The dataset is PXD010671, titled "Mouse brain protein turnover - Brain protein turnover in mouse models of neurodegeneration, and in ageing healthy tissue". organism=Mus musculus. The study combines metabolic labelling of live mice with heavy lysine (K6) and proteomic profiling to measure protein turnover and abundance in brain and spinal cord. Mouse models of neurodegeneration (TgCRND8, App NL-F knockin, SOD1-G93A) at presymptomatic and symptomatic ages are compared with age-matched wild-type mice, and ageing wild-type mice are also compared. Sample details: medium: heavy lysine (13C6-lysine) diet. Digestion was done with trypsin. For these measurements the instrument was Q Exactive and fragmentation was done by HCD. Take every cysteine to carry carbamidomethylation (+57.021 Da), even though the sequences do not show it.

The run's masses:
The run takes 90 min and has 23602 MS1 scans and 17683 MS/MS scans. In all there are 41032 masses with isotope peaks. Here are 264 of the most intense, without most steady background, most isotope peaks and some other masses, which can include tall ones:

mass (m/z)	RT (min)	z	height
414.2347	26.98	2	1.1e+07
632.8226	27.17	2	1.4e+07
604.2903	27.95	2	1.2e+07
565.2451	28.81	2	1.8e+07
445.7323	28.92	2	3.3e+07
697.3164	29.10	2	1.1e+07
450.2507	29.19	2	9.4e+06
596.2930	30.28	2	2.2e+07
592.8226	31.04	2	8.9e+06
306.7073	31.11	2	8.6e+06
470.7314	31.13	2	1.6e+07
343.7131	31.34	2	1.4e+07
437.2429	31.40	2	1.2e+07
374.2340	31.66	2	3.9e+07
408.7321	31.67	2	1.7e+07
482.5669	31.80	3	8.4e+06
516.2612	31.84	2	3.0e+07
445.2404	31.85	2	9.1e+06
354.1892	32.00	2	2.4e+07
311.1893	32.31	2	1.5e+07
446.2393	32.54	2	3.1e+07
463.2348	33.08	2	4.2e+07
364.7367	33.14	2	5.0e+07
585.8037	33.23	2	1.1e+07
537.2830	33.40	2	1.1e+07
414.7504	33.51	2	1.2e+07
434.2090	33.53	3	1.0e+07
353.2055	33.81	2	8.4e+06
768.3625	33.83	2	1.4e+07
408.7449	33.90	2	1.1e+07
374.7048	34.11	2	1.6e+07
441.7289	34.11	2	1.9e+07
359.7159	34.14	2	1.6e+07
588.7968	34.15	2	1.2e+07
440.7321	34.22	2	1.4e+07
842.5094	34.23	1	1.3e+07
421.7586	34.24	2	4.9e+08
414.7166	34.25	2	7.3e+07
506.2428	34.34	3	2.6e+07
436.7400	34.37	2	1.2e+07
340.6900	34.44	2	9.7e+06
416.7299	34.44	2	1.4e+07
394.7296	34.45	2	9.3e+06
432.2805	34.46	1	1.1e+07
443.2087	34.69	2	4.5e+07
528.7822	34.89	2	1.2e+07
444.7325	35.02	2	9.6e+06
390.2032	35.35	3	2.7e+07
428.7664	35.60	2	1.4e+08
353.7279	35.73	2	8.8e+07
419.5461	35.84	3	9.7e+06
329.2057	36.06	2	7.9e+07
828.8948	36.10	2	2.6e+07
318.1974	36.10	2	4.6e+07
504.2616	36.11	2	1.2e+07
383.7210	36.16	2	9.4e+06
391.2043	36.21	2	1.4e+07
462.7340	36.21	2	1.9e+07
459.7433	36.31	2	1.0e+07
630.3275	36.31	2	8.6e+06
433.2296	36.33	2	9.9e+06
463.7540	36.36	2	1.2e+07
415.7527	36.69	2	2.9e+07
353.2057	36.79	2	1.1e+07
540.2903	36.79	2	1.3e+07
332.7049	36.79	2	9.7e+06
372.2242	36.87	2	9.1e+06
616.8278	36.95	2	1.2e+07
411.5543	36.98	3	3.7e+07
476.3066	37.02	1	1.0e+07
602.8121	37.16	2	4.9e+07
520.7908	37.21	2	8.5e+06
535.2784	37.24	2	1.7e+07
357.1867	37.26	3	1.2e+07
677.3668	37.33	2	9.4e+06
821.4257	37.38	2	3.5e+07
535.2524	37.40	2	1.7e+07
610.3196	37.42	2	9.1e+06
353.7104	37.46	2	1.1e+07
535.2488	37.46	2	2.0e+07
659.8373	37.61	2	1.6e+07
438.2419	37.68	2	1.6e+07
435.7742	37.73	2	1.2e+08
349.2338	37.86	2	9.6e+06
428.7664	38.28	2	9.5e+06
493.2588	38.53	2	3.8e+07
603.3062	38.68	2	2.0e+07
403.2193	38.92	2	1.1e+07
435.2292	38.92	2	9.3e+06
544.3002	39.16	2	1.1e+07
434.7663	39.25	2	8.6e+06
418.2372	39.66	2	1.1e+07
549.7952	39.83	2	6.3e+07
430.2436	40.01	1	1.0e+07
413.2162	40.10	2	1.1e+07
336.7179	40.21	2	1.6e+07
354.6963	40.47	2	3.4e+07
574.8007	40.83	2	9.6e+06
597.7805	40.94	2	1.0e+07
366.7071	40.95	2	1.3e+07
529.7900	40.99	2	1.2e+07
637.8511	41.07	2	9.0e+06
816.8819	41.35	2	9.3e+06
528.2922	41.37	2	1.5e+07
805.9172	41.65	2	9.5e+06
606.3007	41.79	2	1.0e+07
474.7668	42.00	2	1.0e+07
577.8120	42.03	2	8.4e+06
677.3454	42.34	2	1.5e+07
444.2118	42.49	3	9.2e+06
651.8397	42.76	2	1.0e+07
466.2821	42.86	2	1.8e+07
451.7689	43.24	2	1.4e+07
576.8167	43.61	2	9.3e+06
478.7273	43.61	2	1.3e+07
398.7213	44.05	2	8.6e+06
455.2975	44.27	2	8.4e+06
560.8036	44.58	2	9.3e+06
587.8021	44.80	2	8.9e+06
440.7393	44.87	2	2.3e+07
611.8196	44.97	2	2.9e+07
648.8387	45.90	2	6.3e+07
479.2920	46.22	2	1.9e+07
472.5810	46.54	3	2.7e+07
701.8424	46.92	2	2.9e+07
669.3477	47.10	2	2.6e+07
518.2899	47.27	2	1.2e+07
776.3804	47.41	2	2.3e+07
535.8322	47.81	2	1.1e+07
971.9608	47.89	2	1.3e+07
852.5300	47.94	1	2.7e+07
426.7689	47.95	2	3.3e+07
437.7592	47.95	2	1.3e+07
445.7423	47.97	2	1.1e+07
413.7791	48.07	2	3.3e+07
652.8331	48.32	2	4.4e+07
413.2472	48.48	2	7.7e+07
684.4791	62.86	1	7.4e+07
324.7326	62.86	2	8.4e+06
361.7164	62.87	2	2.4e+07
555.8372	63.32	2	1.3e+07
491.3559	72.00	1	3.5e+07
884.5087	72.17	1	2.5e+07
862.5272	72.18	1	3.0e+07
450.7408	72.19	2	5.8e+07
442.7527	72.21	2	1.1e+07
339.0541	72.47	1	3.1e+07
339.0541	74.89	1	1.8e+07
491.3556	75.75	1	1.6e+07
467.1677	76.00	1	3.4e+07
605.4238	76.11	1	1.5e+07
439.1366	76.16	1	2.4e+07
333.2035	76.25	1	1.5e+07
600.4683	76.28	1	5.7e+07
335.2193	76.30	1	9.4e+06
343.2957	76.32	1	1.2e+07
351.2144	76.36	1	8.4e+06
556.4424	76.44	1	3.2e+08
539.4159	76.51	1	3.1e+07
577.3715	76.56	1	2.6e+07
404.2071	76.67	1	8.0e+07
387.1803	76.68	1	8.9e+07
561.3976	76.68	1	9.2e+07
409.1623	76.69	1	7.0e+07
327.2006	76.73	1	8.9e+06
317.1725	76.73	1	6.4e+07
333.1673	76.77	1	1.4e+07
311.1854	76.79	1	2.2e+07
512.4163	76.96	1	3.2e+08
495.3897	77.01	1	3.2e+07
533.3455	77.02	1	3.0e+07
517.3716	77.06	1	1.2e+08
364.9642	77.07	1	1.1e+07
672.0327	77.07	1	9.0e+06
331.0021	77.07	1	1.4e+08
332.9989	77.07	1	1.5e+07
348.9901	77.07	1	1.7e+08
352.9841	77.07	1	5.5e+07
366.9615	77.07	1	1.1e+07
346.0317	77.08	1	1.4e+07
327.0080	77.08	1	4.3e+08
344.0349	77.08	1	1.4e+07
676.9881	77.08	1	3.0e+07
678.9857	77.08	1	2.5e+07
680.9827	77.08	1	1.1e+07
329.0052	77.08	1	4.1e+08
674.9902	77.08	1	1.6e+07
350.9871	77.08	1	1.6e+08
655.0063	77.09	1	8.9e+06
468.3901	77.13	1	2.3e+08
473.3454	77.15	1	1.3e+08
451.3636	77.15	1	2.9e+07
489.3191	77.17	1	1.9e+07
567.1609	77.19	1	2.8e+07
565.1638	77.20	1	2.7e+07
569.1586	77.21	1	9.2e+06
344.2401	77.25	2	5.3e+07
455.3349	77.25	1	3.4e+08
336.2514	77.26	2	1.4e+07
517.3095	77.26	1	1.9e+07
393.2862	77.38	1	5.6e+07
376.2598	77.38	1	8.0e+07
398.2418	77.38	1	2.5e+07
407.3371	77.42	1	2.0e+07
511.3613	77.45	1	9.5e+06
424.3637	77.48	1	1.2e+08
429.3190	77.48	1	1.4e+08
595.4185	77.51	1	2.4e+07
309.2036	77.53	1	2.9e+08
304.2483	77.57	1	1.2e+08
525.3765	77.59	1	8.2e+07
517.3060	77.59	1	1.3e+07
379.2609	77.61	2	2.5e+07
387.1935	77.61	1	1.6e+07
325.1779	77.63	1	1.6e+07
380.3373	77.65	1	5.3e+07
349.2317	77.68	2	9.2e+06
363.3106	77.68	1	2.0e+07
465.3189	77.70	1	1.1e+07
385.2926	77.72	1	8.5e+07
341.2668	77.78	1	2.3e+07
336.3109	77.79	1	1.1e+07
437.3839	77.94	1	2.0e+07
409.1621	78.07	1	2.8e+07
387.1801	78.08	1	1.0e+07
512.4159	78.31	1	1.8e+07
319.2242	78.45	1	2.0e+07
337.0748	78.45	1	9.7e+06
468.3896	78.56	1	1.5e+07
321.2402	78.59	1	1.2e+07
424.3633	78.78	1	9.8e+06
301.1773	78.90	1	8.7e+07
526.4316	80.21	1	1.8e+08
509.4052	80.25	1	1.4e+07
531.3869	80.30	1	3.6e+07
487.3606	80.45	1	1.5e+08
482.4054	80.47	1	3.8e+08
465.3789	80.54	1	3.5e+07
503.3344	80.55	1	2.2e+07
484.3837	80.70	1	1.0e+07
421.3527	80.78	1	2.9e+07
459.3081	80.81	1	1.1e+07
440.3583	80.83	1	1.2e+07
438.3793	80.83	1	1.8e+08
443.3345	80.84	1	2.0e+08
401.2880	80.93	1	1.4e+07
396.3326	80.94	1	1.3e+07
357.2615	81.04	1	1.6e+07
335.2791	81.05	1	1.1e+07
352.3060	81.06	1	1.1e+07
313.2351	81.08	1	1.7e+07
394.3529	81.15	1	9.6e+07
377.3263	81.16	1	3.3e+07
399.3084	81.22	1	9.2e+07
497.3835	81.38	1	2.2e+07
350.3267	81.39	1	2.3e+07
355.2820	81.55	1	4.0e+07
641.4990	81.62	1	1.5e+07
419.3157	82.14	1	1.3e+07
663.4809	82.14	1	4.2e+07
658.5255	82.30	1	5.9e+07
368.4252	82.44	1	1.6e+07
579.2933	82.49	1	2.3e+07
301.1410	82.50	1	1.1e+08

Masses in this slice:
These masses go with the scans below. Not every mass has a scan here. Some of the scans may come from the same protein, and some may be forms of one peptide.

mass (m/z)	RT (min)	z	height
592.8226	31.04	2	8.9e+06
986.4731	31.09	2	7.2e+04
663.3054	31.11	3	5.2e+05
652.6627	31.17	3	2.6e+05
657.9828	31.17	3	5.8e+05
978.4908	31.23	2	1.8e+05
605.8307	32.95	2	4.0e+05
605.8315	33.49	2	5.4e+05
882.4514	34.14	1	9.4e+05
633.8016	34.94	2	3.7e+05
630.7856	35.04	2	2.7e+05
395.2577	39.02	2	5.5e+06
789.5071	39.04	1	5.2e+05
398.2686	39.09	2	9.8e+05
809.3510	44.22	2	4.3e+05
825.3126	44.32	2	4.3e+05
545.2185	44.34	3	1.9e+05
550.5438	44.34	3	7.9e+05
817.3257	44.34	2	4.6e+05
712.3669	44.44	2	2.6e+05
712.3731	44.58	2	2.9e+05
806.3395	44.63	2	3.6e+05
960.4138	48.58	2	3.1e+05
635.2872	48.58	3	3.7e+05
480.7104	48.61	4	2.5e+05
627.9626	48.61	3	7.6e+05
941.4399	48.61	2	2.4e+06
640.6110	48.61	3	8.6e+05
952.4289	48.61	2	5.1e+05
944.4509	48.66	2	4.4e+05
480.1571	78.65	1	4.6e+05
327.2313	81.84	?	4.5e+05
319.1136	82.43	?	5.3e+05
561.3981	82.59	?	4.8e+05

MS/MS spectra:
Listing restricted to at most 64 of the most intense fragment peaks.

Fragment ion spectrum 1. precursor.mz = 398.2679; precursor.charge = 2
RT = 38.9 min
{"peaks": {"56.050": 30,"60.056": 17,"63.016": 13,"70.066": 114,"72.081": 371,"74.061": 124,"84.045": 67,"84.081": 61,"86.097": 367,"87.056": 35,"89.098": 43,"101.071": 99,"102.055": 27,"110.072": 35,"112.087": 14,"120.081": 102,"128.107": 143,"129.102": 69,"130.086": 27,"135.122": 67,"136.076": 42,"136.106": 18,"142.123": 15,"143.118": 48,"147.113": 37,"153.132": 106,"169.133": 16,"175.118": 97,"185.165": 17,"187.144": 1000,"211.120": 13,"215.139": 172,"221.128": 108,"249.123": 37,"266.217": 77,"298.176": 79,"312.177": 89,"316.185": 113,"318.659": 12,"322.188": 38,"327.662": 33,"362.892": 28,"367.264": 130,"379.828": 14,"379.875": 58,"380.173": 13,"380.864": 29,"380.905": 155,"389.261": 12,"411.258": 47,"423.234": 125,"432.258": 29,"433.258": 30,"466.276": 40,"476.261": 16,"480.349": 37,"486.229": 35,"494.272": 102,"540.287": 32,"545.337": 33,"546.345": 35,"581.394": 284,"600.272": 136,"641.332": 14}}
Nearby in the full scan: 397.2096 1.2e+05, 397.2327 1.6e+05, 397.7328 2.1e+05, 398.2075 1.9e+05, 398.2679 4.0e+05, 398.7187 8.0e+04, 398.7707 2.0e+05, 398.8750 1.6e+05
Potential peptides:
#1 TITITLK(+6) [0.99]
From: Synaptojanin-1 (Synj1, Q8CHC4)
Peak annotations: a1 at 74.06, Imm-L/I at 86.10, y1-H2O at 135.12, y1-NH3 at 136.11, y1 at 153.13, a2 at 187.14, b2 at 215.14, y2 at 266.22, b3-H2O at 298.18, b3 at 316.19, y3 at 367.26, prec-H2O^2 at 389.26, b4-H2O at 411.26, y4 at 480.35, y5 at 581.39

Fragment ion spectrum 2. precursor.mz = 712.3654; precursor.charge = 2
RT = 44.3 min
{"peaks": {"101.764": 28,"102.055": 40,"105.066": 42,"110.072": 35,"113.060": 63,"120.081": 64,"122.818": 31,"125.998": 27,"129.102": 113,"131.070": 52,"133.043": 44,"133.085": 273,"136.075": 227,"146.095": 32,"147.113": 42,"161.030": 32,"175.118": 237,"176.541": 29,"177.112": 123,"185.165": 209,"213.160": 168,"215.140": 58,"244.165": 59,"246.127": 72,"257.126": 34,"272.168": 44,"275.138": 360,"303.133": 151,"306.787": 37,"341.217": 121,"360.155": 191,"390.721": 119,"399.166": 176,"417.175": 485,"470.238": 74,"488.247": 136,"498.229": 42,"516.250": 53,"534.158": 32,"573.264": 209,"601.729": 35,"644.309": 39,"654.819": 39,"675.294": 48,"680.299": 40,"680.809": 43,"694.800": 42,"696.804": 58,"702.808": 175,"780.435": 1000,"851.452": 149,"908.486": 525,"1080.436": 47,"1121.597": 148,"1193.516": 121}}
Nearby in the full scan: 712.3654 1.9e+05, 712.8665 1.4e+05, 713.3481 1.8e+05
Potential peptides:
#1 (+26)-EFGGVGAPPSPGVAR [0.90]
From: Synaptojanin-1 (Synj1, Q8CHC4)
Peak annotations: Imm-E at 102.06, Imm-F at 120.08, y1 at 175.12, a2 at 275.14, b2 at 303.13, b3 at 360.16, y8^2 at 390.72, b4-H2O at 399.17, b4 at 417.18, a5 at 488.25, b5-H2O at 498.23, b5 at 516.25, b6 at 573.26, b7 at 644.31, y8 at 780.44, y10 at 908.49, y13 at 1121.60

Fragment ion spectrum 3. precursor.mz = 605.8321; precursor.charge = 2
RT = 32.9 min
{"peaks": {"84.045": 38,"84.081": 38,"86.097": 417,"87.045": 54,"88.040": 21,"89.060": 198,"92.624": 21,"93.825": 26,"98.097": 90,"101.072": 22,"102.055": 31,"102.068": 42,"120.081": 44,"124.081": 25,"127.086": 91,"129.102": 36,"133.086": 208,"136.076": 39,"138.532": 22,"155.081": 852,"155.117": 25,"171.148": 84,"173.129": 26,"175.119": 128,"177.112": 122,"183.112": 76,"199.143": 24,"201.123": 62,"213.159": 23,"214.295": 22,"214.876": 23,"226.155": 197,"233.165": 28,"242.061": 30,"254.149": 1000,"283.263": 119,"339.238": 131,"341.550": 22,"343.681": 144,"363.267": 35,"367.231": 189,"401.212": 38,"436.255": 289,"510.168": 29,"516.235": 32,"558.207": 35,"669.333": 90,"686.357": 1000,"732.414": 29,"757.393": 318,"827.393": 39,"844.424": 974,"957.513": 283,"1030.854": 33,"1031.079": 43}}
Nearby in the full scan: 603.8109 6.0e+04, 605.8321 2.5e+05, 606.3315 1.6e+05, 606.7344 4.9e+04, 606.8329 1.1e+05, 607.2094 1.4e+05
Potential peptides:
#1 (+26)-AGVISAPQSQAR [0.90]
From: Synaptojanin-1 (Synj1, Q8CHC4)
Peak annotations: Imm-Q-NH3 at 84.05, Imm-L/I at 86.10, Imm-Q at 101.07, a2 at 127.09, b2 at 155.08, internal IS-CO at 173.13, y1 at 175.12, internal IS-H2O at 183.11, internal IS at 201.12, internal VI at 213.16, a3 at 226.16, b3 at 254.15, a4 at 339.24, y6^2 at 343.68, b4 at 367.23, b5-H2O at 436.26, y6-NH3 at 669.33, y6 at 686.36, y7 at 757.39, y8-NH3 at 827.39, y8 at 844.42, y9 at 957.51

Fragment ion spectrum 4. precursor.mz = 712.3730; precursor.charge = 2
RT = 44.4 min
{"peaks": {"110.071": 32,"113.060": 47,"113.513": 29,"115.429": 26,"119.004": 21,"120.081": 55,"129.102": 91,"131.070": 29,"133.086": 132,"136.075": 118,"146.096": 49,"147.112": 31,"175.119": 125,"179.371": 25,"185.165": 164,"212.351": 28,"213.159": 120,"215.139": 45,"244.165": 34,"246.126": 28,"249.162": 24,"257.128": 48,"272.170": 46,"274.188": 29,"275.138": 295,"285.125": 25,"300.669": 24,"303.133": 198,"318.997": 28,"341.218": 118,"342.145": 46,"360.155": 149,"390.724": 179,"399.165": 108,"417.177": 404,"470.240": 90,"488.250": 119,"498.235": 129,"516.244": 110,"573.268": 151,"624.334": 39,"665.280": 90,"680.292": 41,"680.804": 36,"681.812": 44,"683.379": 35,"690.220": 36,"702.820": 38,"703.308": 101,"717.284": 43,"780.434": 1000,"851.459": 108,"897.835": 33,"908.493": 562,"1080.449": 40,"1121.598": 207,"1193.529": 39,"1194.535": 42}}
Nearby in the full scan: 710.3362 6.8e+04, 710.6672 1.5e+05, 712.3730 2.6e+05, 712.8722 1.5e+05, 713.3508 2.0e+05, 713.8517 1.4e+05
The same precursor as scan 2 and at about the same time. Shared peaks include that scan's b4, b5, b6, y1, y8, y8^2, y10 and y13.
Potential peptides:
#1 (+26)-EFGGVGAPPSPGVAR [0.85]
From: Synaptojanin-1 (Synj1, Q8CHC4)
Peak annotations: Imm-F at 120.08, y1 at 175.12, a2 at 275.14, b2-H2O at 285.13, b2 at 303.13, b3-H2O at 342.15, b3 at 360.16, y8^2 at 390.72, b4-H2O at 399.17, b4 at 417.18, a5 at 488.25, b5-H2O at 498.24, b5 at 516.24, b6 at 573.27, y7 at 683.38, y8 at 780.43, y9 at 851.46, y10 at 908.49, y13 at 1121.60

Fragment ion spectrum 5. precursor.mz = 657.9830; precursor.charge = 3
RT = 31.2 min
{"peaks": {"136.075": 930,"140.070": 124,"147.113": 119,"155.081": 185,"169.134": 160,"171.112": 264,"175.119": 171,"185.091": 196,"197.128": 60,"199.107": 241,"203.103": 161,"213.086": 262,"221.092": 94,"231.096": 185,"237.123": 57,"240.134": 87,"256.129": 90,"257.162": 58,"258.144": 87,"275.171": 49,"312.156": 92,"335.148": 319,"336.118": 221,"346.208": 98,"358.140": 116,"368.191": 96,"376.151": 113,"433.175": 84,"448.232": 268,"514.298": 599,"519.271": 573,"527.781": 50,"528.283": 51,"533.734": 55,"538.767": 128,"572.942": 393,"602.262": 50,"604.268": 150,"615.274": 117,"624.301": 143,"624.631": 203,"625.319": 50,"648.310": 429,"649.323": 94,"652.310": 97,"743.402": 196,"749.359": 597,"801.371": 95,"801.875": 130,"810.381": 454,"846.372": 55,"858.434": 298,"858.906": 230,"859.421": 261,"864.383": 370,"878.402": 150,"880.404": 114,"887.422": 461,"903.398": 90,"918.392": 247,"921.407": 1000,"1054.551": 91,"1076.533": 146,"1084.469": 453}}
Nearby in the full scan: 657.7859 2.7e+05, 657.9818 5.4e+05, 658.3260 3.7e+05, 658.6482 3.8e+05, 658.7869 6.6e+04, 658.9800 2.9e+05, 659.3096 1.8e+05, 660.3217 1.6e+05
Potential peptides:
#1 TPGPPSSQGSPVDTQPAAQK and a sodium ion in place of a proton (+21.982 Da), position not fixed by the fragments [0.90]
From: Synaptojanin-1 (Synj1, Q8CHC4)
Peak annotations: y1 at 147.11, a2 at 171.11, b2 at 199.11, internal PAA at 240.13, b3 at 256.13, y2-H2O at 257.16, y2-NH3 at 258.14, y2 at 275.17, y3 at 346.21, internal QPAA at 368.19, y5 at 514.30, y10^2 at 538.77, y17^3 at 572.94, b7 at 624.30, prec-NH3^3 at 652.31, y7 at 743.40, y16-H2O^2 at 801.37, y16-NH3^2 at 801.88, y16^2 at 810.38, y17^2 at 858.91, b10-H2O at 878.40, y8 at 880.40, y18^2 at 887.42, y10 at 1076.53

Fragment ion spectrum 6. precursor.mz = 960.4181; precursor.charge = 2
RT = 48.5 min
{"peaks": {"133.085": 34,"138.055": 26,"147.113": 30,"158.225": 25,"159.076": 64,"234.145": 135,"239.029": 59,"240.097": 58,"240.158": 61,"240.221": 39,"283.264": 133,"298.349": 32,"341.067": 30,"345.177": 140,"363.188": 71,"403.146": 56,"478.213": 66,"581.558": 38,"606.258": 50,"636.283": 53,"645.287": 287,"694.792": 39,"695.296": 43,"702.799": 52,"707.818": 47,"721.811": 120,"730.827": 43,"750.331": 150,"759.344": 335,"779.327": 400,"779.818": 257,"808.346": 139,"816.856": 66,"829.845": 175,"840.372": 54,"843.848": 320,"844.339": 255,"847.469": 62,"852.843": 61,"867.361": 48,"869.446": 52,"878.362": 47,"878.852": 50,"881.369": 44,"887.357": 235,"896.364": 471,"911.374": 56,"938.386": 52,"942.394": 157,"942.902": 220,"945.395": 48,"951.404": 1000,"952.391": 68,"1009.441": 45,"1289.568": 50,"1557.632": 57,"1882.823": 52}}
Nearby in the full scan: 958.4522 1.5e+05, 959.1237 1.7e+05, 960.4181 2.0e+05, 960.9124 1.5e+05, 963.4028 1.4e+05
Potential peptides: unknown

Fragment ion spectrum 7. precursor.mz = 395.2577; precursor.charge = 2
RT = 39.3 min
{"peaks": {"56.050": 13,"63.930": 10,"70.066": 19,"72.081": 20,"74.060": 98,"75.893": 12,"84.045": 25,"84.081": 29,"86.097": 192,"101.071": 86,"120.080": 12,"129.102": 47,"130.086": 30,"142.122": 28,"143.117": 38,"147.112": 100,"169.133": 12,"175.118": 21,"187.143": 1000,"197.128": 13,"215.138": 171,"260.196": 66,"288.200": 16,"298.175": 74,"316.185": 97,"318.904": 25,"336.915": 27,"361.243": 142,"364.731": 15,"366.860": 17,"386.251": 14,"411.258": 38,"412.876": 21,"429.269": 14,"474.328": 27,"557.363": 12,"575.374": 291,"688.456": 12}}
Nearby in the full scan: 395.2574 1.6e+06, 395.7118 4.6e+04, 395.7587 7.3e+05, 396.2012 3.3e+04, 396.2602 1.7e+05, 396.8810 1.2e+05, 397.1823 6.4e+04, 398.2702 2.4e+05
Compared with scan 1, the neutral mass is about 6.02 Da lighter. The peaks in common include that scan's b2 and b3. Moved by the same mass: scan 1's y1 to 147.11, y2 to 260.20, y3 to 361.24, y4 to 474.33, y5 to 575.37.
Potential peptides:
#1 TITITLK [0.99]
From: Synaptojanin-1 (Synj1, Q8CHC4)
Peak annotations: a1 at 74.06, Imm-K-NH3 at 84.08, Imm-L/I at 86.10, y1-H2O at 129.10, y1-NH3 at 130.09, y1 at 147.11, a2 at 187.14, b2-H2O at 197.13, b2 at 215.14, y2 at 260.20, b3-H2O at 298.18, b3 at 316.19, y3 at 361.24, prec-H2O^2 at 386.25, b4-H2O at 411.26, b4 at 429.27, y4 at 474.33, y5-H2O at 557.36, y5 at 575.37, y6 at 688.46

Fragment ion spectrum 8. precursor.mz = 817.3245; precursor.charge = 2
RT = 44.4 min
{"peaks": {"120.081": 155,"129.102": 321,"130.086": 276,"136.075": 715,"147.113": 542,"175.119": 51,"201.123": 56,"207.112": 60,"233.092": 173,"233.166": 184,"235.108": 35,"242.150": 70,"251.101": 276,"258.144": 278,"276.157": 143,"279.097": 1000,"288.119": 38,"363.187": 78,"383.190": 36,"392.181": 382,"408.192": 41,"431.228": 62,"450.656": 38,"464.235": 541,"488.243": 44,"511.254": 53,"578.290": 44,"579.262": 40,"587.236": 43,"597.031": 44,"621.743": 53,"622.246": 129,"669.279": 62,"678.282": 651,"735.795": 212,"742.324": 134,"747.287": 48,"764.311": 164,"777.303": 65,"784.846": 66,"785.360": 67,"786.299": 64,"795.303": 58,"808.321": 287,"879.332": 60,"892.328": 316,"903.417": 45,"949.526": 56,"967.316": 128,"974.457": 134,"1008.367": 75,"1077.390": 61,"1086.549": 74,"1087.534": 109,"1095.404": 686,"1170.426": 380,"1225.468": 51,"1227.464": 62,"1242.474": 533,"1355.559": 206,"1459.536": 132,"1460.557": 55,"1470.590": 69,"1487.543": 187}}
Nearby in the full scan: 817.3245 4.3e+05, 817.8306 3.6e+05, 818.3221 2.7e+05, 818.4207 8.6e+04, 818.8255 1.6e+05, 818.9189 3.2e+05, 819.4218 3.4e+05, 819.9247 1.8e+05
Potential peptides:
#1 YDLFSEDYDTSEK + a sodium ion in place of a proton (+21.982 Da) (site open) [0.90]
From: Synaptojanin-1 (Synj1, Q8CHC4)
Peak annotations: Imm-F at 120.08, y1-H2O at 129.10, y1-NH3 at 130.09, Imm-Y at 136.08, y1 at 147.11, internal FS-CO at 207.11, internal FS at 235.11, a2 at 251.10, y2-H2O at 258.14, y2 at 276.16, b2 at 279.10, y3 at 363.19, b3 at 392.18, y4 at 464.24, y5 at 579.26, y10^2 at 621.74, y11-H2O^2 at 669.28, y11^2 at 678.28, y12^2 at 735.80, y6 at 742.32, prec-H2O^2 at 808.32, y7 at 879.33, b7 at 892.33, y8 at 1008.37, y9-H2O at 1077.39, y9 at 1095.40, b9 at 1170.43, y10 at 1242.47, y11 at 1355.56, y12 at 1470.59, b12 at 1487.54

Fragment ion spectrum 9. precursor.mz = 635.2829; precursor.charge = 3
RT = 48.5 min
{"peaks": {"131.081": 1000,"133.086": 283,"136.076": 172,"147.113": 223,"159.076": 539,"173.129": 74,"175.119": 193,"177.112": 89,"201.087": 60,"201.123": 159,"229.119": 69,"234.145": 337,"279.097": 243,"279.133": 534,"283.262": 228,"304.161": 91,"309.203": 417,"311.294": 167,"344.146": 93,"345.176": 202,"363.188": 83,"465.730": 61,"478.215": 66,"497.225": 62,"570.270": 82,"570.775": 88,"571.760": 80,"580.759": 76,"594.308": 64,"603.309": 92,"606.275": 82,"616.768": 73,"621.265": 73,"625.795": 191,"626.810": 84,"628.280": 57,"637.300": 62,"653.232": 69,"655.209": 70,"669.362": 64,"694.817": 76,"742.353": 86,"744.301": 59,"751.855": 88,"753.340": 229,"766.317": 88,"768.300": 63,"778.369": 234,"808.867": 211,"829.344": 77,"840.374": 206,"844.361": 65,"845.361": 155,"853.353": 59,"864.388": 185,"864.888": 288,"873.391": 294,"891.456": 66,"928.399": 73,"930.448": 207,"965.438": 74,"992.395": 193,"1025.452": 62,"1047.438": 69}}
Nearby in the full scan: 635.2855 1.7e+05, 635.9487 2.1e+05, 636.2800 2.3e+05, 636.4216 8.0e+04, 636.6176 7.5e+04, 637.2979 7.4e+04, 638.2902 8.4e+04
Potential peptides:
#1 SAEDLDLLNASFQDESK plus a sodium ion in place of a proton (+21.982 Da), site not determined [0.90]
From: Synaptojanin-1 (Synj1, Q8CHC4)
Peak annotations: a2 at 131.08, y1 at 147.11, b2 at 159.08, internal AE at 201.09, internal DL-CO at 201.12, internal DL at 229.12, y2 at 234.15, y3-H2O at 345.18, y3 at 363.19, y4 at 478.22, y5 at 606.28, b6 at 653.23, y12^2 at 694.82, y13-H2O^2 at 742.35, y6 at 753.34, b7 at 766.32, y14^2 at 808.87, y7 at 840.37, y15-H2O^2 at 864.39, y15-NH3^2 at 864.89, y15^2 at 873.39, y9 at 1025.45

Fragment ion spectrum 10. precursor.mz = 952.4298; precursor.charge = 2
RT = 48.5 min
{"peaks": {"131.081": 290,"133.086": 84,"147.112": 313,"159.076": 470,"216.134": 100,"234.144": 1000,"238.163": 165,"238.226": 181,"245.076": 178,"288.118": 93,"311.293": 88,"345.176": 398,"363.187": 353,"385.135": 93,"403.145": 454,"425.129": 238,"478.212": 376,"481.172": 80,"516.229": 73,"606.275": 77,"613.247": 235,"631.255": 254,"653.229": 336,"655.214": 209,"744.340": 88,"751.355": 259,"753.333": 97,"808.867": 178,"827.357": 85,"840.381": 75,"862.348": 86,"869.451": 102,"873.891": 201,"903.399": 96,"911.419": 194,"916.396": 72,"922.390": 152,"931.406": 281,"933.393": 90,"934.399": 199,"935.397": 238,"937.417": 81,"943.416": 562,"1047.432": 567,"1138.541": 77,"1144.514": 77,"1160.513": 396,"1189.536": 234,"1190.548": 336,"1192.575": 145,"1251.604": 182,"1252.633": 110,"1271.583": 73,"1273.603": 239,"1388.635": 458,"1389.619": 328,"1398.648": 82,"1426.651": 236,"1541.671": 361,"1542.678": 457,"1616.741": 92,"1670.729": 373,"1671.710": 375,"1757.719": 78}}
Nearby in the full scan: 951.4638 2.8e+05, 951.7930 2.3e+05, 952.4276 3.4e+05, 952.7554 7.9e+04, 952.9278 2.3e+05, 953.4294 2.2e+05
Same neutral mass and time as scan 9, whose b6, y2, y3, y4, y5, y6, y7 and y14^2 are here too. So this is probably the same peptide, although on its own this scan gives no match.
Potential peptides: unassigned

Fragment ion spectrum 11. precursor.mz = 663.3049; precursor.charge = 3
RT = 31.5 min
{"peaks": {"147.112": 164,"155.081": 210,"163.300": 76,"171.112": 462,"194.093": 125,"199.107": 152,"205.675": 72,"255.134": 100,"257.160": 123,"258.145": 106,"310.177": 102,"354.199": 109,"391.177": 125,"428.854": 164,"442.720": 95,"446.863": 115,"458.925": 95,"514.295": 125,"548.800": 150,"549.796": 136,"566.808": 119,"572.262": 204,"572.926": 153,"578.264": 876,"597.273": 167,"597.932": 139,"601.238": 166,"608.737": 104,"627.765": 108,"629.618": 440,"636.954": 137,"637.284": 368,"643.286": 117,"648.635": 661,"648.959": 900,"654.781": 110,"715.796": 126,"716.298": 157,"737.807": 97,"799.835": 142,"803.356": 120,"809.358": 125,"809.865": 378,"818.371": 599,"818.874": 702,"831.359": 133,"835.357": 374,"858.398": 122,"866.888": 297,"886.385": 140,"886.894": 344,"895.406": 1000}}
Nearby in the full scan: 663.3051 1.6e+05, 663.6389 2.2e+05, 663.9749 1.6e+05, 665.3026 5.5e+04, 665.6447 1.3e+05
Potential peptides:
#1 TPGPPSSQGSPVDTQPAAQK + a calcium ion in place of two protons (+37.947 Da) (site open) [0.40]
From: Synaptojanin-1 (Synj1, Q8CHC4), if the peptide is right
Peak annotations: y1 at 147.11, a2 at 171.11, b2 at 199.11, y2-H2O at 257.16, y2-NH3 at 258.15, y5 at 514.30, y17^3 at 578.26, y18^3 at 597.27, y19^3 at 629.62, y16-H2O^2 at 809.36, y16-NH3^2 at 809.87, y16^2 at 818.37, y16^2 iso1 at 818.87, y17-NH3^2 at 858.40, y17^2 at 866.89, y18-H2O^2 at 886.39, y18-NH3^2 at 886.89, y18^2 at 895.41

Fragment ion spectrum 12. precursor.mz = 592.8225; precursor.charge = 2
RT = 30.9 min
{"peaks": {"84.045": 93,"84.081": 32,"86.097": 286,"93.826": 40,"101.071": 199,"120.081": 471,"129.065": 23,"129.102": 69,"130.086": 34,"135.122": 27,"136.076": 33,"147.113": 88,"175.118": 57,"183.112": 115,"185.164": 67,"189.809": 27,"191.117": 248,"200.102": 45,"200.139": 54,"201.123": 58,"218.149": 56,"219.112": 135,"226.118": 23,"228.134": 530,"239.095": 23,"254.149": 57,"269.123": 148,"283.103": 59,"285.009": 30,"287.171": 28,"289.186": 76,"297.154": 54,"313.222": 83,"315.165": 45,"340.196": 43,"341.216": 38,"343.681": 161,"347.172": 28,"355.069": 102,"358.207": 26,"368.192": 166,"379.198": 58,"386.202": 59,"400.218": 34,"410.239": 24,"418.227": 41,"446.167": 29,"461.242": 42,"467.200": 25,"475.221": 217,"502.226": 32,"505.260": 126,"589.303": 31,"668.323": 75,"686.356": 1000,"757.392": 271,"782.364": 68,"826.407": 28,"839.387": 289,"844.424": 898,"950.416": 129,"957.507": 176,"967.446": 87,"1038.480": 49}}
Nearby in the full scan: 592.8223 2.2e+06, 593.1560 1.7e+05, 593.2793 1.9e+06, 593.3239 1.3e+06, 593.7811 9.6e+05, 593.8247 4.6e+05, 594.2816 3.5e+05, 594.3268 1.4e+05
Relative to scan 3, the neutral mass is about 26.02 Da lighter. Shared peaks include that scan's y1, y6, y6^2, y7, y8 and y9. Moved by the same mass: that scan's b2 to 129.07, b3 to 228.13, b4 to 341.22.
Potential peptides:
#1 AGVISAPQSQAR [0.99]
From: Synaptojanin-1 (Synj1, Q8CHC4)
Peak annotations: Imm-Q-NH3 at 84.05, Imm-L/I at 86.10, a2 at 101.07, b2 at 129.07, y1 at 175.12, internal IS-H2O at 183.11, internal QA at 200.10, a3 at 200.14, internal IS at 201.12, internal PQ at 226.12, b3 at 228.13, internal APQ at 297.15, a4 at 313.22, b4 at 341.22, y6^2 at 343.68, y7^2 at 379.20, b5-H2O at 410.24, y4 at 461.24, y5 at 589.30, y6 at 686.36, y7 at 757.39, y8-H2O at 826.41, y8 at 844.42, y9 at 957.51

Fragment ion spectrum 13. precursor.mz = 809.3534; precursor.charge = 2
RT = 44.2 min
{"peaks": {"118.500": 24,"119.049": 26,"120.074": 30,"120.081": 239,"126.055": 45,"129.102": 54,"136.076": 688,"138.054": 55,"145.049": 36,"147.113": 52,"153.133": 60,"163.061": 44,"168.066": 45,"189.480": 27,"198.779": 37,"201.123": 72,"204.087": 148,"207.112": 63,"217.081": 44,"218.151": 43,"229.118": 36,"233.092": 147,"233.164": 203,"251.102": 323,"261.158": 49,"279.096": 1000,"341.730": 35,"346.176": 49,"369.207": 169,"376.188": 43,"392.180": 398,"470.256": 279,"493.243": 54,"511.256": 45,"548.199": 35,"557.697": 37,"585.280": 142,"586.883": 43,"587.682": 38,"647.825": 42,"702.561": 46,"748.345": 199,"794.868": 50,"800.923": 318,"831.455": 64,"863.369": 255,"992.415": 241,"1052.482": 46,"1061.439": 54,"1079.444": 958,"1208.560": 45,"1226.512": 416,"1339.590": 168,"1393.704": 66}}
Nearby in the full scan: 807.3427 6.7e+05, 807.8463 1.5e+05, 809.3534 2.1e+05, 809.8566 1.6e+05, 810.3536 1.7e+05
Relative to scan 8, this peptide measures about 15.94 Da lighter. The peaks in common include that scan's b2 and b3. Moved by the same mass: scan 8's y7 to 863.37, y8 to 992.42, y9 to 1079.44, y10 to 1226.51, y11 to 1339.59.
Potential peptides:
#1 YDLFSEDYDTSEK(+6) [0.99]
From: Synaptojanin-1 (Synj1, Q8CHC4)
Peak annotations: Imm-F at 120.08, Imm-Y at 136.08, y1 at 153.13, internal DL-CO at 201.12, internal SE at 217.08, internal DL at 229.12, internal LF-CO at 233.16, a2 at 251.10, internal LF at 261.16, b2 at 279.10, y3 at 369.21, internal DLF at 376.19, b3 at 392.18, y4 at 470.26, y5 at 585.28, y6 at 748.35, y7 at 863.37, y8 at 992.42, y9-H2O at 1061.44, y9 at 1079.44, y10 at 1226.51, y11 at 1339.59

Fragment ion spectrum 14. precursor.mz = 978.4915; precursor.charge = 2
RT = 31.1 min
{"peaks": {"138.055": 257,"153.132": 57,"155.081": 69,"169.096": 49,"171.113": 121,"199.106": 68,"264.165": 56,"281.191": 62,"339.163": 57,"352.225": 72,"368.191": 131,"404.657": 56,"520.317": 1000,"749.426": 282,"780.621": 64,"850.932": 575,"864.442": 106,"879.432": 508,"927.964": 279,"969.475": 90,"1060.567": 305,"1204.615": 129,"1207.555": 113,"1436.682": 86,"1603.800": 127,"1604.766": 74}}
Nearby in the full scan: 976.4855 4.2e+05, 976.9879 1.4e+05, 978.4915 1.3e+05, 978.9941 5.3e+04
Relative to scan 5, this peptide measures about 15.96 Da lighter. Shared peaks include that scan's b2. Shifted by that mass, divided by the ion's charge: scan 5's y8 to 864.44, y10 to 1060.57, y17^2 to 850.93, y18^2 to 879.43.
Potential peptides:
#1 TPGPPSSQGSPVDTQPAAQK(+6) [0.99]
From: Synaptojanin-1 (Synj1, Q8CHC4)
Peak annotations: y1 at 153.13, internal PG at 155.08, internal PA at 169.10, a2 at 171.11, b2 at 199.11, y2-NH3 at 264.17, y2 at 281.19, internal GPPS at 339.16, y3 at 352.23, internal QPAA at 368.19, y5 at 520.32, y7 at 749.43, y17^2 at 850.93, y8 at 864.44, y18^2 at 879.43, y19^2 at 927.96, prec-H2O^2 at 969.48, y10 at 1060.57, y12 at 1204.62, b13 at 1207.56, b15 at 1436.68, y16 at 1603.80, b17 at 1604.77

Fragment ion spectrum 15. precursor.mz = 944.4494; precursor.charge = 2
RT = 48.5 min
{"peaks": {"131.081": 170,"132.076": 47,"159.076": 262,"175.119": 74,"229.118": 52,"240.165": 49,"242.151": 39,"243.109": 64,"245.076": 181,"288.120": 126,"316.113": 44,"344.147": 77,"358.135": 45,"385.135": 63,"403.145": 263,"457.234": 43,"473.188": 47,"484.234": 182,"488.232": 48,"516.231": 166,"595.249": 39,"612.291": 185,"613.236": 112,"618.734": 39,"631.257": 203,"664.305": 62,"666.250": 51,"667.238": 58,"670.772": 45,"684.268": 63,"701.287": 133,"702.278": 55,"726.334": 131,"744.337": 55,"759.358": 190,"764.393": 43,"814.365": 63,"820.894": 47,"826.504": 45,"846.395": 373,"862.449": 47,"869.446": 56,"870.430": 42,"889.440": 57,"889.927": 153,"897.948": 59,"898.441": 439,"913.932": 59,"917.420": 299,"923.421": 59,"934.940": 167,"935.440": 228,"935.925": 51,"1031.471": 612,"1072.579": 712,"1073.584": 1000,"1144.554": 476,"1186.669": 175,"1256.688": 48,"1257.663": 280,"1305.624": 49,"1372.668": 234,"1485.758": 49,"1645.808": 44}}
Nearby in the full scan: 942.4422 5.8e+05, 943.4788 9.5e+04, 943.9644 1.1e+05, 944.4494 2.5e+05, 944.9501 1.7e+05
Potential peptides:
#1 SAEDLDLLNASFQDESK(+6) [0.99]
From: Synaptojanin-1 (Synj1, Q8CHC4)
Peak annotations: a2 at 131.08, b2 at 159.08, internal DL at 229.12, y2 at 240.17, internal ED at 245.08, b3 at 288.12, internal AED at 316.11, internal DLD at 344.15, b4-H2O at 385.14, b4 at 403.15, internal EDLD at 473.19, y4 at 484.23, a5 at 488.23, b5 at 516.23, y5 at 612.29, b6 at 631.26, b7-H2O at 726.33, b7 at 744.34, y6 at 759.36, y7 at 846.40, y8 at 917.42, prec-H2O^2 at 935.44, prec-NH3^2 at 935.93, y9 at 1031.47, y10 at 1144.55, y12 at 1372.67, y13 at 1485.76

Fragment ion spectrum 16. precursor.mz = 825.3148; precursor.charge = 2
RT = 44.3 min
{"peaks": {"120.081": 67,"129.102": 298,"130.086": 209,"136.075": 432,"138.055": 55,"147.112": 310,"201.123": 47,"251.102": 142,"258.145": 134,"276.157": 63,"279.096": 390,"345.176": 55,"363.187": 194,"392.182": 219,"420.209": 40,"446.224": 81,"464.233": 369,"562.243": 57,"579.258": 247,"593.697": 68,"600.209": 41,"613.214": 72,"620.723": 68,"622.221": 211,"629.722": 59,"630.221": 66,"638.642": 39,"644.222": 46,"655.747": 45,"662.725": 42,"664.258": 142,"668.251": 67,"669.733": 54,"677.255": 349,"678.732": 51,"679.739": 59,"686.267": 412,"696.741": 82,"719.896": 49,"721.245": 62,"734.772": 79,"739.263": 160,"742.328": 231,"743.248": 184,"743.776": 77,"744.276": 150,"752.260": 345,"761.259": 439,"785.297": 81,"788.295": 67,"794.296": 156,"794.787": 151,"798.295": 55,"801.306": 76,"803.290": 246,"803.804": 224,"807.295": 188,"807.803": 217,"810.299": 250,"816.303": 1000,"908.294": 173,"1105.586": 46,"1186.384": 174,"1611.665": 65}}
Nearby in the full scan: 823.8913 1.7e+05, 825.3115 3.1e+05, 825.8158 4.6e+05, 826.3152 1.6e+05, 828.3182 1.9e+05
Compared with scan 8, the neutral mass is about 15.98 Da heavier. Recurring here: scan 8's b2, b3, y1, y2, y3, y4, y5 and y6. Shifted by that mass, divided by the ion's charge: scan 8's b7 to 908.29, b9 to 1186.38, y10^2 to 629.72, y11^2 to 686.27, y12^2 to 743.78.
Potential peptides:
#1 YDLFSEDYDTSEK, carrying a potassium ion in place of a proton (+37.956 Da) at an undetermined site [0.90]
From: Synaptojanin-1 (Synj1, Q8CHC4)
Peak annotations: Imm-F at 120.08, y1-H2O at 129.10, y1-NH3 at 130.09, Imm-Y at 136.08, y1 at 147.11, a2 at 251.10, y2-H2O at 258.15, y2 at 276.16, b2 at 279.10, y3-H2O at 345.18, y3 at 363.19, b3 at 392.18, y4-H2O at 446.22, y4 at 464.23, y5-NH3 at 562.24, y5 at 579.26, y10-H2O^2 at 620.72, y10^2 at 629.72, y10^2 iso1 at 630.22, y11-H2O^2 at 677.26, y11^2 at 686.27, y12-H2O^2 at 734.77, y6 at 742.33, y12^2 at 743.78, prec-H2O^2 at 816.30, b7 at 908.29, b9 at 1186.38

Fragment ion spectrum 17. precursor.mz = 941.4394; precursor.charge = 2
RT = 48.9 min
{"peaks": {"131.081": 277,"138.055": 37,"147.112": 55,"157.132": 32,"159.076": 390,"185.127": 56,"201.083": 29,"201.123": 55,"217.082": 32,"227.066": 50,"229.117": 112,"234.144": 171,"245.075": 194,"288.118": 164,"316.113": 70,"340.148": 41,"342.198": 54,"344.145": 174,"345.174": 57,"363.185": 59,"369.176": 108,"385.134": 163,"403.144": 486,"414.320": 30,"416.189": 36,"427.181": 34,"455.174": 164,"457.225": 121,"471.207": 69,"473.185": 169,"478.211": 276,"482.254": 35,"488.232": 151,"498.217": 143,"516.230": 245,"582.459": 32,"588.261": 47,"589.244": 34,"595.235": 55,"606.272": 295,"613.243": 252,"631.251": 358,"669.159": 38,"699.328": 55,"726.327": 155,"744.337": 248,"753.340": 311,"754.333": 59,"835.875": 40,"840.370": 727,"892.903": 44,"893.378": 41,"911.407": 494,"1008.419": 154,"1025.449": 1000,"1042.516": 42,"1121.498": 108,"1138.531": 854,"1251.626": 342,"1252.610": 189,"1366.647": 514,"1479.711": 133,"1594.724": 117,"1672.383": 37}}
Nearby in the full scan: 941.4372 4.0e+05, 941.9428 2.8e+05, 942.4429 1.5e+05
Against scan 15, the neutral mass is about 6.02 Da lighter. Shared peaks include scan 15's b2, b3, b4, b5, b6 and b7. Moved by the same mass: scan 15's y2 to 234.14, y4 to 478.21, y5 to 606.27, y6 to 753.34, y7 to 840.37.
Potential peptides:
#1 SAEDLDLLNASFQDESK [0.99]
From: Synaptojanin-1 (Synj1, Q8CHC4)
Peak annotations: a2 at 131.08, y1 at 147.11, b2 at 159.08, internal DL-CO at 201.12, internal ES at 217.08, internal ED-H2O at 227.07, internal DL at 229.12, y2 at 234.14, internal ED at 245.08, b3 at 288.12, internal AED at 316.11, internal LDL at 342.20, internal DLD at 344.15, y3-H2O at 345.17, y3 at 363.19, b4-H2O at 385.13, b4 at 403.14, internal DLDL at 457.23, internal EDLD at 473.19, y4 at 478.21, a5 at 488.23, b5-H2O at 498.22, b5 at 516.23, y5-H2O at 588.26, y5-NH3 at 589.24, y5 at 606.27, b6-H2O at 613.24, b6 at 631.25, b7-H2O at 726.33, b7 at 744.34, y6 at 753.34, y7 at 840.37, y8 at 911.41, y9-NH3 at 1008.42, y9 at 1025.45, y10-NH3 at 1121.50, y10 at 1138.53, y11 at 1251.63, y12 at 1366.65, y13 at 1479.71

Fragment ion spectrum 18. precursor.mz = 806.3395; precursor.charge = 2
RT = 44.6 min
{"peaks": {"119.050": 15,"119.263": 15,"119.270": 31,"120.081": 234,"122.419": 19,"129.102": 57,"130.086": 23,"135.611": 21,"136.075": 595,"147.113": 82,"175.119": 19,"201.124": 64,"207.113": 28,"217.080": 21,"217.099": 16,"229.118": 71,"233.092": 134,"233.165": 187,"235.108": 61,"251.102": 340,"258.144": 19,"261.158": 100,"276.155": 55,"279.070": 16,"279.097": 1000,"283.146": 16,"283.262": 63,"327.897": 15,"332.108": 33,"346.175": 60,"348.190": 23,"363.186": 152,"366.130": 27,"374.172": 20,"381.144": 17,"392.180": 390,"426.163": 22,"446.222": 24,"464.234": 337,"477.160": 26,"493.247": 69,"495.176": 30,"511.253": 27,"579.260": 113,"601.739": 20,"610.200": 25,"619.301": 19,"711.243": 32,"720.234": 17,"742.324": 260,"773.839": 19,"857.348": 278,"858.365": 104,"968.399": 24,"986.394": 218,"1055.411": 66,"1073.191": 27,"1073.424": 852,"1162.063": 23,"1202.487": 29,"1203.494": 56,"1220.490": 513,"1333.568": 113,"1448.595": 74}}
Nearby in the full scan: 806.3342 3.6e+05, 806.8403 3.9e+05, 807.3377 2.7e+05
Relative to scan 13, this peptide measures about 6.03 Da lighter. The peaks in common include scan 13's b2 and b3. Shifted by that mass: that scan's y3 to 363.19, y4 to 464.23, y5 to 579.26, y6 to 742.32, y7 to 857.35.
Potential peptides:
#1 YDLFSEDYDTSEK [0.99]
From: Synaptojanin-1 (Synj1, Q8CHC4)
Peak annotations: Imm-F at 120.08, y1-H2O at 129.10, y1-NH3 at 130.09, Imm-Y at 136.08, y1 at 147.11, internal DL-CO at 201.12, internal FS-CO at 207.11, internal SE at 217.08, internal DL at 229.12, internal LF-CO at 233.17, internal FS at 235.11, a2 at 251.10, y2-H2O at 258.14, internal LF at 261.16, y2 at 276.16, b2 at 279.10, internal SED at 332.11, internal LFS at 348.19, y3 at 363.19, b3-H2O at 374.17, b3 at 392.18, y4-H2O at 446.22, y4 at 464.23, y5 at 579.26, y10-H2O^2 at 601.74, y6 at 742.32, y7 at 857.35, y8 at 986.39, y9-H2O at 1055.41, y9 at 1073.42, y10-H2O at 1202.49, y10 at 1220.49, y11 at 1333.57, y12 at 1448.60

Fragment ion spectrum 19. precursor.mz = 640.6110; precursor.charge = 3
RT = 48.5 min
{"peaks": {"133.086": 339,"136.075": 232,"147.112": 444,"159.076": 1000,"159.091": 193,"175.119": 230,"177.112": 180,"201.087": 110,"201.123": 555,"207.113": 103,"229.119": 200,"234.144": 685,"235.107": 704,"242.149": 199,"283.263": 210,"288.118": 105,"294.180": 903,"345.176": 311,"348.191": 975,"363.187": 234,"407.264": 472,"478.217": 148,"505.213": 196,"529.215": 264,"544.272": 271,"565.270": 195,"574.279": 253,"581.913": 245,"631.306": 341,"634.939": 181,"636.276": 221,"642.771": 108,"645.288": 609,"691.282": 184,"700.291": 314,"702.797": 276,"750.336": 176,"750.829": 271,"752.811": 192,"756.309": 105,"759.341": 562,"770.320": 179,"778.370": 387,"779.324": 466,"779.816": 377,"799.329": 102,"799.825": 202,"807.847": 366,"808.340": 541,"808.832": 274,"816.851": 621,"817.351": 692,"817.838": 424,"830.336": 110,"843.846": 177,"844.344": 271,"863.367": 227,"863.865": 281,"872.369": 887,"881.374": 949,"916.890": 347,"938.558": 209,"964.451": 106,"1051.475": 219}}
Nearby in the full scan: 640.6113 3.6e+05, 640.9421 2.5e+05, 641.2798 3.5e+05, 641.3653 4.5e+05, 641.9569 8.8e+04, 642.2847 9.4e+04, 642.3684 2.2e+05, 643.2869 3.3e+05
Against scan 17, the neutral mass is about 37.95 Da heavier. Shared peaks include that scan's b2, b3, y1, y2, y3 and y4.
Potential peptides:
#1 SAEDLDLLNASFQDESK plus a calcium ion in place of two protons (+37.947 Da), site not determined [0.90]
From: Synaptojanin-1 (Synj1, Q8CHC4)
Peak annotations: y1 at 147.11, b2 at 159.08, y2 at 234.14, b3 at 288.12, y3-H2O at 345.18, y3 at 363.19, y4 at 478.22, prec-NH3^3 at 634.94, y12^2 at 702.80, y13-H2O^2 at 750.34, y13-NH3^2 at 750.83, y13^2 at 759.34, y14-H2O^2 at 807.85, y14-NH3^2 at 808.34, y14^2 at 816.85, y14^2 iso1 at 817.35, y15-H2O^2 at 872.37, y15^2 at 881.37, y16^2 at 916.89

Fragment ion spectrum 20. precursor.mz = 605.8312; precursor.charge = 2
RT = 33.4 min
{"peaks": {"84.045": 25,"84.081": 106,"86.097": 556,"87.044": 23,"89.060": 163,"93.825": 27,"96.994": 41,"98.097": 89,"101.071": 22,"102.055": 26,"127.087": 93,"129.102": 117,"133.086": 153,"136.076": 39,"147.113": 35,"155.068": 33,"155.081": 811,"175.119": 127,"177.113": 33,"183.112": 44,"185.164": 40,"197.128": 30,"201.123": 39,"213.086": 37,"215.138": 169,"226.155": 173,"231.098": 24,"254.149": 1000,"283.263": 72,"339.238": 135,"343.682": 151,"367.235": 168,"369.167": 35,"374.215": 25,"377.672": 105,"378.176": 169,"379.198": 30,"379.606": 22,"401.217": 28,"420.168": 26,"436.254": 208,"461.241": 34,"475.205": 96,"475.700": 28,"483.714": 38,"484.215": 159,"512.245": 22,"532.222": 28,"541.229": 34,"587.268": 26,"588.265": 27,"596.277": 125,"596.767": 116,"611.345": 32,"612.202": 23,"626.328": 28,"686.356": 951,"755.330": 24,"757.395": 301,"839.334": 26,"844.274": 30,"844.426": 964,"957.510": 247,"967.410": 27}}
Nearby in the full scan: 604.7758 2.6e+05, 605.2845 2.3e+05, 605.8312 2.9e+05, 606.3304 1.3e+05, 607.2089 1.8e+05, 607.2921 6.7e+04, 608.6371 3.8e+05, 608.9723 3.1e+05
Same precursor as scan 3. The peaks in common include that scan's b3, b4, y1, y6, y6^2, y7, y8 and y9.
Potential peptides:
#1 (+26)-AGVISAPQSQAR [0.85]
From: Synaptojanin-1 (Synj1, Q8CHC4)
Peak annotations: Imm-Q-NH3 at 84.05, Imm-L/I at 86.10, Imm-Q at 101.07, a2 at 127.09, b2 at 155.08, y1 at 175.12, internal IS-H2O at 183.11, internal IS at 201.12, a3 at 226.16, b3 at 254.15, a4 at 339.24, y6^2 at 343.68, b4 at 367.24, y3 at 374.22, y7^2 at 379.20, b5-H2O at 436.25, y4 at 461.24, internal PQSQA at 512.25, y6 at 686.36, y7 at 757.40, y8 at 844.43, y9 at 957.51

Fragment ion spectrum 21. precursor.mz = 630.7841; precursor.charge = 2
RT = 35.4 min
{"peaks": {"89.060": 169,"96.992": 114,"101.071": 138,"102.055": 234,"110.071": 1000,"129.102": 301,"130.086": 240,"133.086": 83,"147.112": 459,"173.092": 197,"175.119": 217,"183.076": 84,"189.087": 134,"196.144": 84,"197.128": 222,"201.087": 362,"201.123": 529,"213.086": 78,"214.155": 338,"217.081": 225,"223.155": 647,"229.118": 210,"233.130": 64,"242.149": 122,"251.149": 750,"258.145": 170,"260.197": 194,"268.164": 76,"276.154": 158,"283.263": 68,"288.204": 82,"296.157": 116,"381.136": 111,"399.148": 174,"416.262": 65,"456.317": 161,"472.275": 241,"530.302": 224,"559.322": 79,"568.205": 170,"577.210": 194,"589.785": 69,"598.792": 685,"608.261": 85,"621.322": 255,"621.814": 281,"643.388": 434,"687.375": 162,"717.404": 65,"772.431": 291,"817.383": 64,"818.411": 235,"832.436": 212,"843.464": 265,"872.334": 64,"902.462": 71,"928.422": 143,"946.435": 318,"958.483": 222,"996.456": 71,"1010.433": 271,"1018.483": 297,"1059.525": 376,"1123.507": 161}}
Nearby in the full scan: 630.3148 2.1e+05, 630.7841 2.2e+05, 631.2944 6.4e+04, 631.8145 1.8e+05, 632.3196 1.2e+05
Potential peptides:
#1 HLEEEM(ox)SLEK [0.90]
From: Synaptojanin-1 (Synj1, Q8CHC4)
Peak annotations: Imm-E at 102.06, Imm-H at 110.07, y1-H2O at 129.10, y1-NH3 at 130.09, y1 at 147.11, a2 at 223.16, b2 at 251.15, y2-H2O at 258.15, y2 at 276.15, prec-CH4SO^2 at 598.79, b7 at 872.33, y8-CH4SO at 946.44, y8 at 1010.43, y9 at 1123.51

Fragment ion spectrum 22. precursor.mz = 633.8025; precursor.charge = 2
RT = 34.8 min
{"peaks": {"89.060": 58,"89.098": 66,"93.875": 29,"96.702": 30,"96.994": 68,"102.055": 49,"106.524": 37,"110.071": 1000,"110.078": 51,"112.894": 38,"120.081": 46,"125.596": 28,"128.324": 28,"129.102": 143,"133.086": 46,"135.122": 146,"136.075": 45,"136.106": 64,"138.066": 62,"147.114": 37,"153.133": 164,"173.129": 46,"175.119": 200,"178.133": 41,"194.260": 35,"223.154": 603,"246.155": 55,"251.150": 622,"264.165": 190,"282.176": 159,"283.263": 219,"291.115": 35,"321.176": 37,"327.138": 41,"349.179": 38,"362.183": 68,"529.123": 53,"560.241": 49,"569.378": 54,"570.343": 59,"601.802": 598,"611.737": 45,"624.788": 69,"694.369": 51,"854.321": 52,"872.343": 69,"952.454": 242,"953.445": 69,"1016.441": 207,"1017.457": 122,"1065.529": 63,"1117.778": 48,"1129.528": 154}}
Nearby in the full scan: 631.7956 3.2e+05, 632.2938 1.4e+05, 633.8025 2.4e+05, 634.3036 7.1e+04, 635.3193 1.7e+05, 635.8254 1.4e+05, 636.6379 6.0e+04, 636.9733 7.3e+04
Compared with scan 21, the neutral mass is about 6.04 Da heavier. Shared peaks include that scan's b2 and b7. Moved by the same mass: scan 21's y9 to 1129.53.
Potential peptides:
#1 HLEEEM(ox)SLEK(+6) [0.99]
From: Synaptojanin-1 (Synj1, Q8CHC4)
Peak annotations: Imm-E at 102.06, Imm-H at 110.07, y1-H2O at 135.12, y1-NH3 at 136.11, y1 at 153.13, a2 at 223.15, b2 at 251.15, y2-H2O at 264.17, y2 at 282.18, b3-H2O at 362.18, prec-CH4SO^2 at 601.80, prec-H2O^2 at 624.79, y6-CH4SO at 694.37, b7-H2O at 854.32, b7 at 872.34, y8-CH4SO at 952.45, y8 at 1016.44, y9 at 1129.53

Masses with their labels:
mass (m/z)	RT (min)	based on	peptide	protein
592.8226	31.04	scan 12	AGVISAPQSQAR	Synj1
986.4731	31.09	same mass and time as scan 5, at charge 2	TPGPPSSQGSPVDTQPAAQK + a sodium ion in place of a proton (+21.982 Da) (site open)	Synj1
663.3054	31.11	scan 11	TPGPPSSQGSPVDTQPAAQK with a calcium ion in place of two protons (+37.947 Da) (unlocalised) (only a guess)	Synj1, if the peptide is right
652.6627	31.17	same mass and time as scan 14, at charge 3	TPGPPSSQGSPVDTQPAAQK(+6)	Synj1
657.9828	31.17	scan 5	TPGPPSSQGSPVDTQPAAQK, carrying a sodium ion in place of a proton (+21.982 Da) at an undetermined site	Synj1
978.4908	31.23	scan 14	TPGPPSSQGSPVDTQPAAQK(+6)	Synj1
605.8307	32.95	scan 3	(+26)-AGVISAPQSQAR	Synj1
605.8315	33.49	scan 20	(+26)-AGVISAPQSQAR	Synj1
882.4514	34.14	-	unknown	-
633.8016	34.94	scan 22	HLEEEM(ox)SLEK(+6)	Synj1
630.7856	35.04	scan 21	HLEEEM(ox)SLEK	Synj1
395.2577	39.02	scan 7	TITITLK	Synj1
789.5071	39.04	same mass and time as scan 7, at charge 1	TITITLK	Synj1
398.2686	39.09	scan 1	TITITLK(+6)	Synj1
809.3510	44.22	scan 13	YDLFSEDYDTSEK(+6)	Synj1
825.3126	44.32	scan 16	YDLFSEDYDTSEK + a potassium ion in place of a proton (+37.956 Da) (site open)	Synj1
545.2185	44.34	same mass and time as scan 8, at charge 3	YDLFSEDYDTSEK plus a sodium ion in place of a proton (+21.982 Da), site not determined	Synj1
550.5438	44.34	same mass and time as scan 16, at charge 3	YDLFSEDYDTSEK, carrying a potassium ion in place of a proton (+37.956 Da) at an undetermined site	Synj1
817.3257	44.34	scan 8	YDLFSEDYDTSEK, carrying a sodium ion in place of a proton (+21.982 Da) at an undetermined site	Synj1
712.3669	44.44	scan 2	(+26)-EFGGVGAPPSPGVAR	Synj1
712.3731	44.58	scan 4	(+26)-EFGGVGAPPSPGVAR	Synj1
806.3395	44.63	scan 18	YDLFSEDYDTSEK	Synj1
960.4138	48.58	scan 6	unknown	-
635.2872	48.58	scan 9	SAEDLDLLNASFQDESK plus a sodium ion in place of a proton (+21.982 Da), site not determined	Synj1
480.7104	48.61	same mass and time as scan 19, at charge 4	SAEDLDLLNASFQDESK with a calcium ion in place of two protons (+37.947 Da) (unlocalised)	Synj1
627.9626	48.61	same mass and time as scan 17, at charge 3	SAEDLDLLNASFQDESK	Synj1
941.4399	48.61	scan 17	SAEDLDLLNASFQDESK	Synj1
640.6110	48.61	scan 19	SAEDLDLLNASFQDESK, carrying a calcium ion in place of two protons (+37.947 Da) at an undetermined site	Synj1
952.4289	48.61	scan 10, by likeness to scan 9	SAEDLDLLNASFQDESK with a sodium ion in place of a proton (+21.982 Da) (unlocalised)	Synj1
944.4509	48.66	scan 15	SAEDLDLLNASFQDESK(+6)	Synj1
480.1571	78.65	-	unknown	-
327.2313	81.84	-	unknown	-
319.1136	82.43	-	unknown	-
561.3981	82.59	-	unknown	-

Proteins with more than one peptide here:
- Scans 1, 2, 3, 4, 5, 7, 8, 9, 12, 13, 14, 15, 16, 17, 18, 19, 20, 21 and 22: 7 peptides of Synaptojanin-1 (Synj1, Q8CHC4). These scans cover residues 786-798, 820-836, 963-969, 976-985, 1075-1094, 1138-1152 and 1199-1210 of its 1574 residues. Scan 11 may belong here too.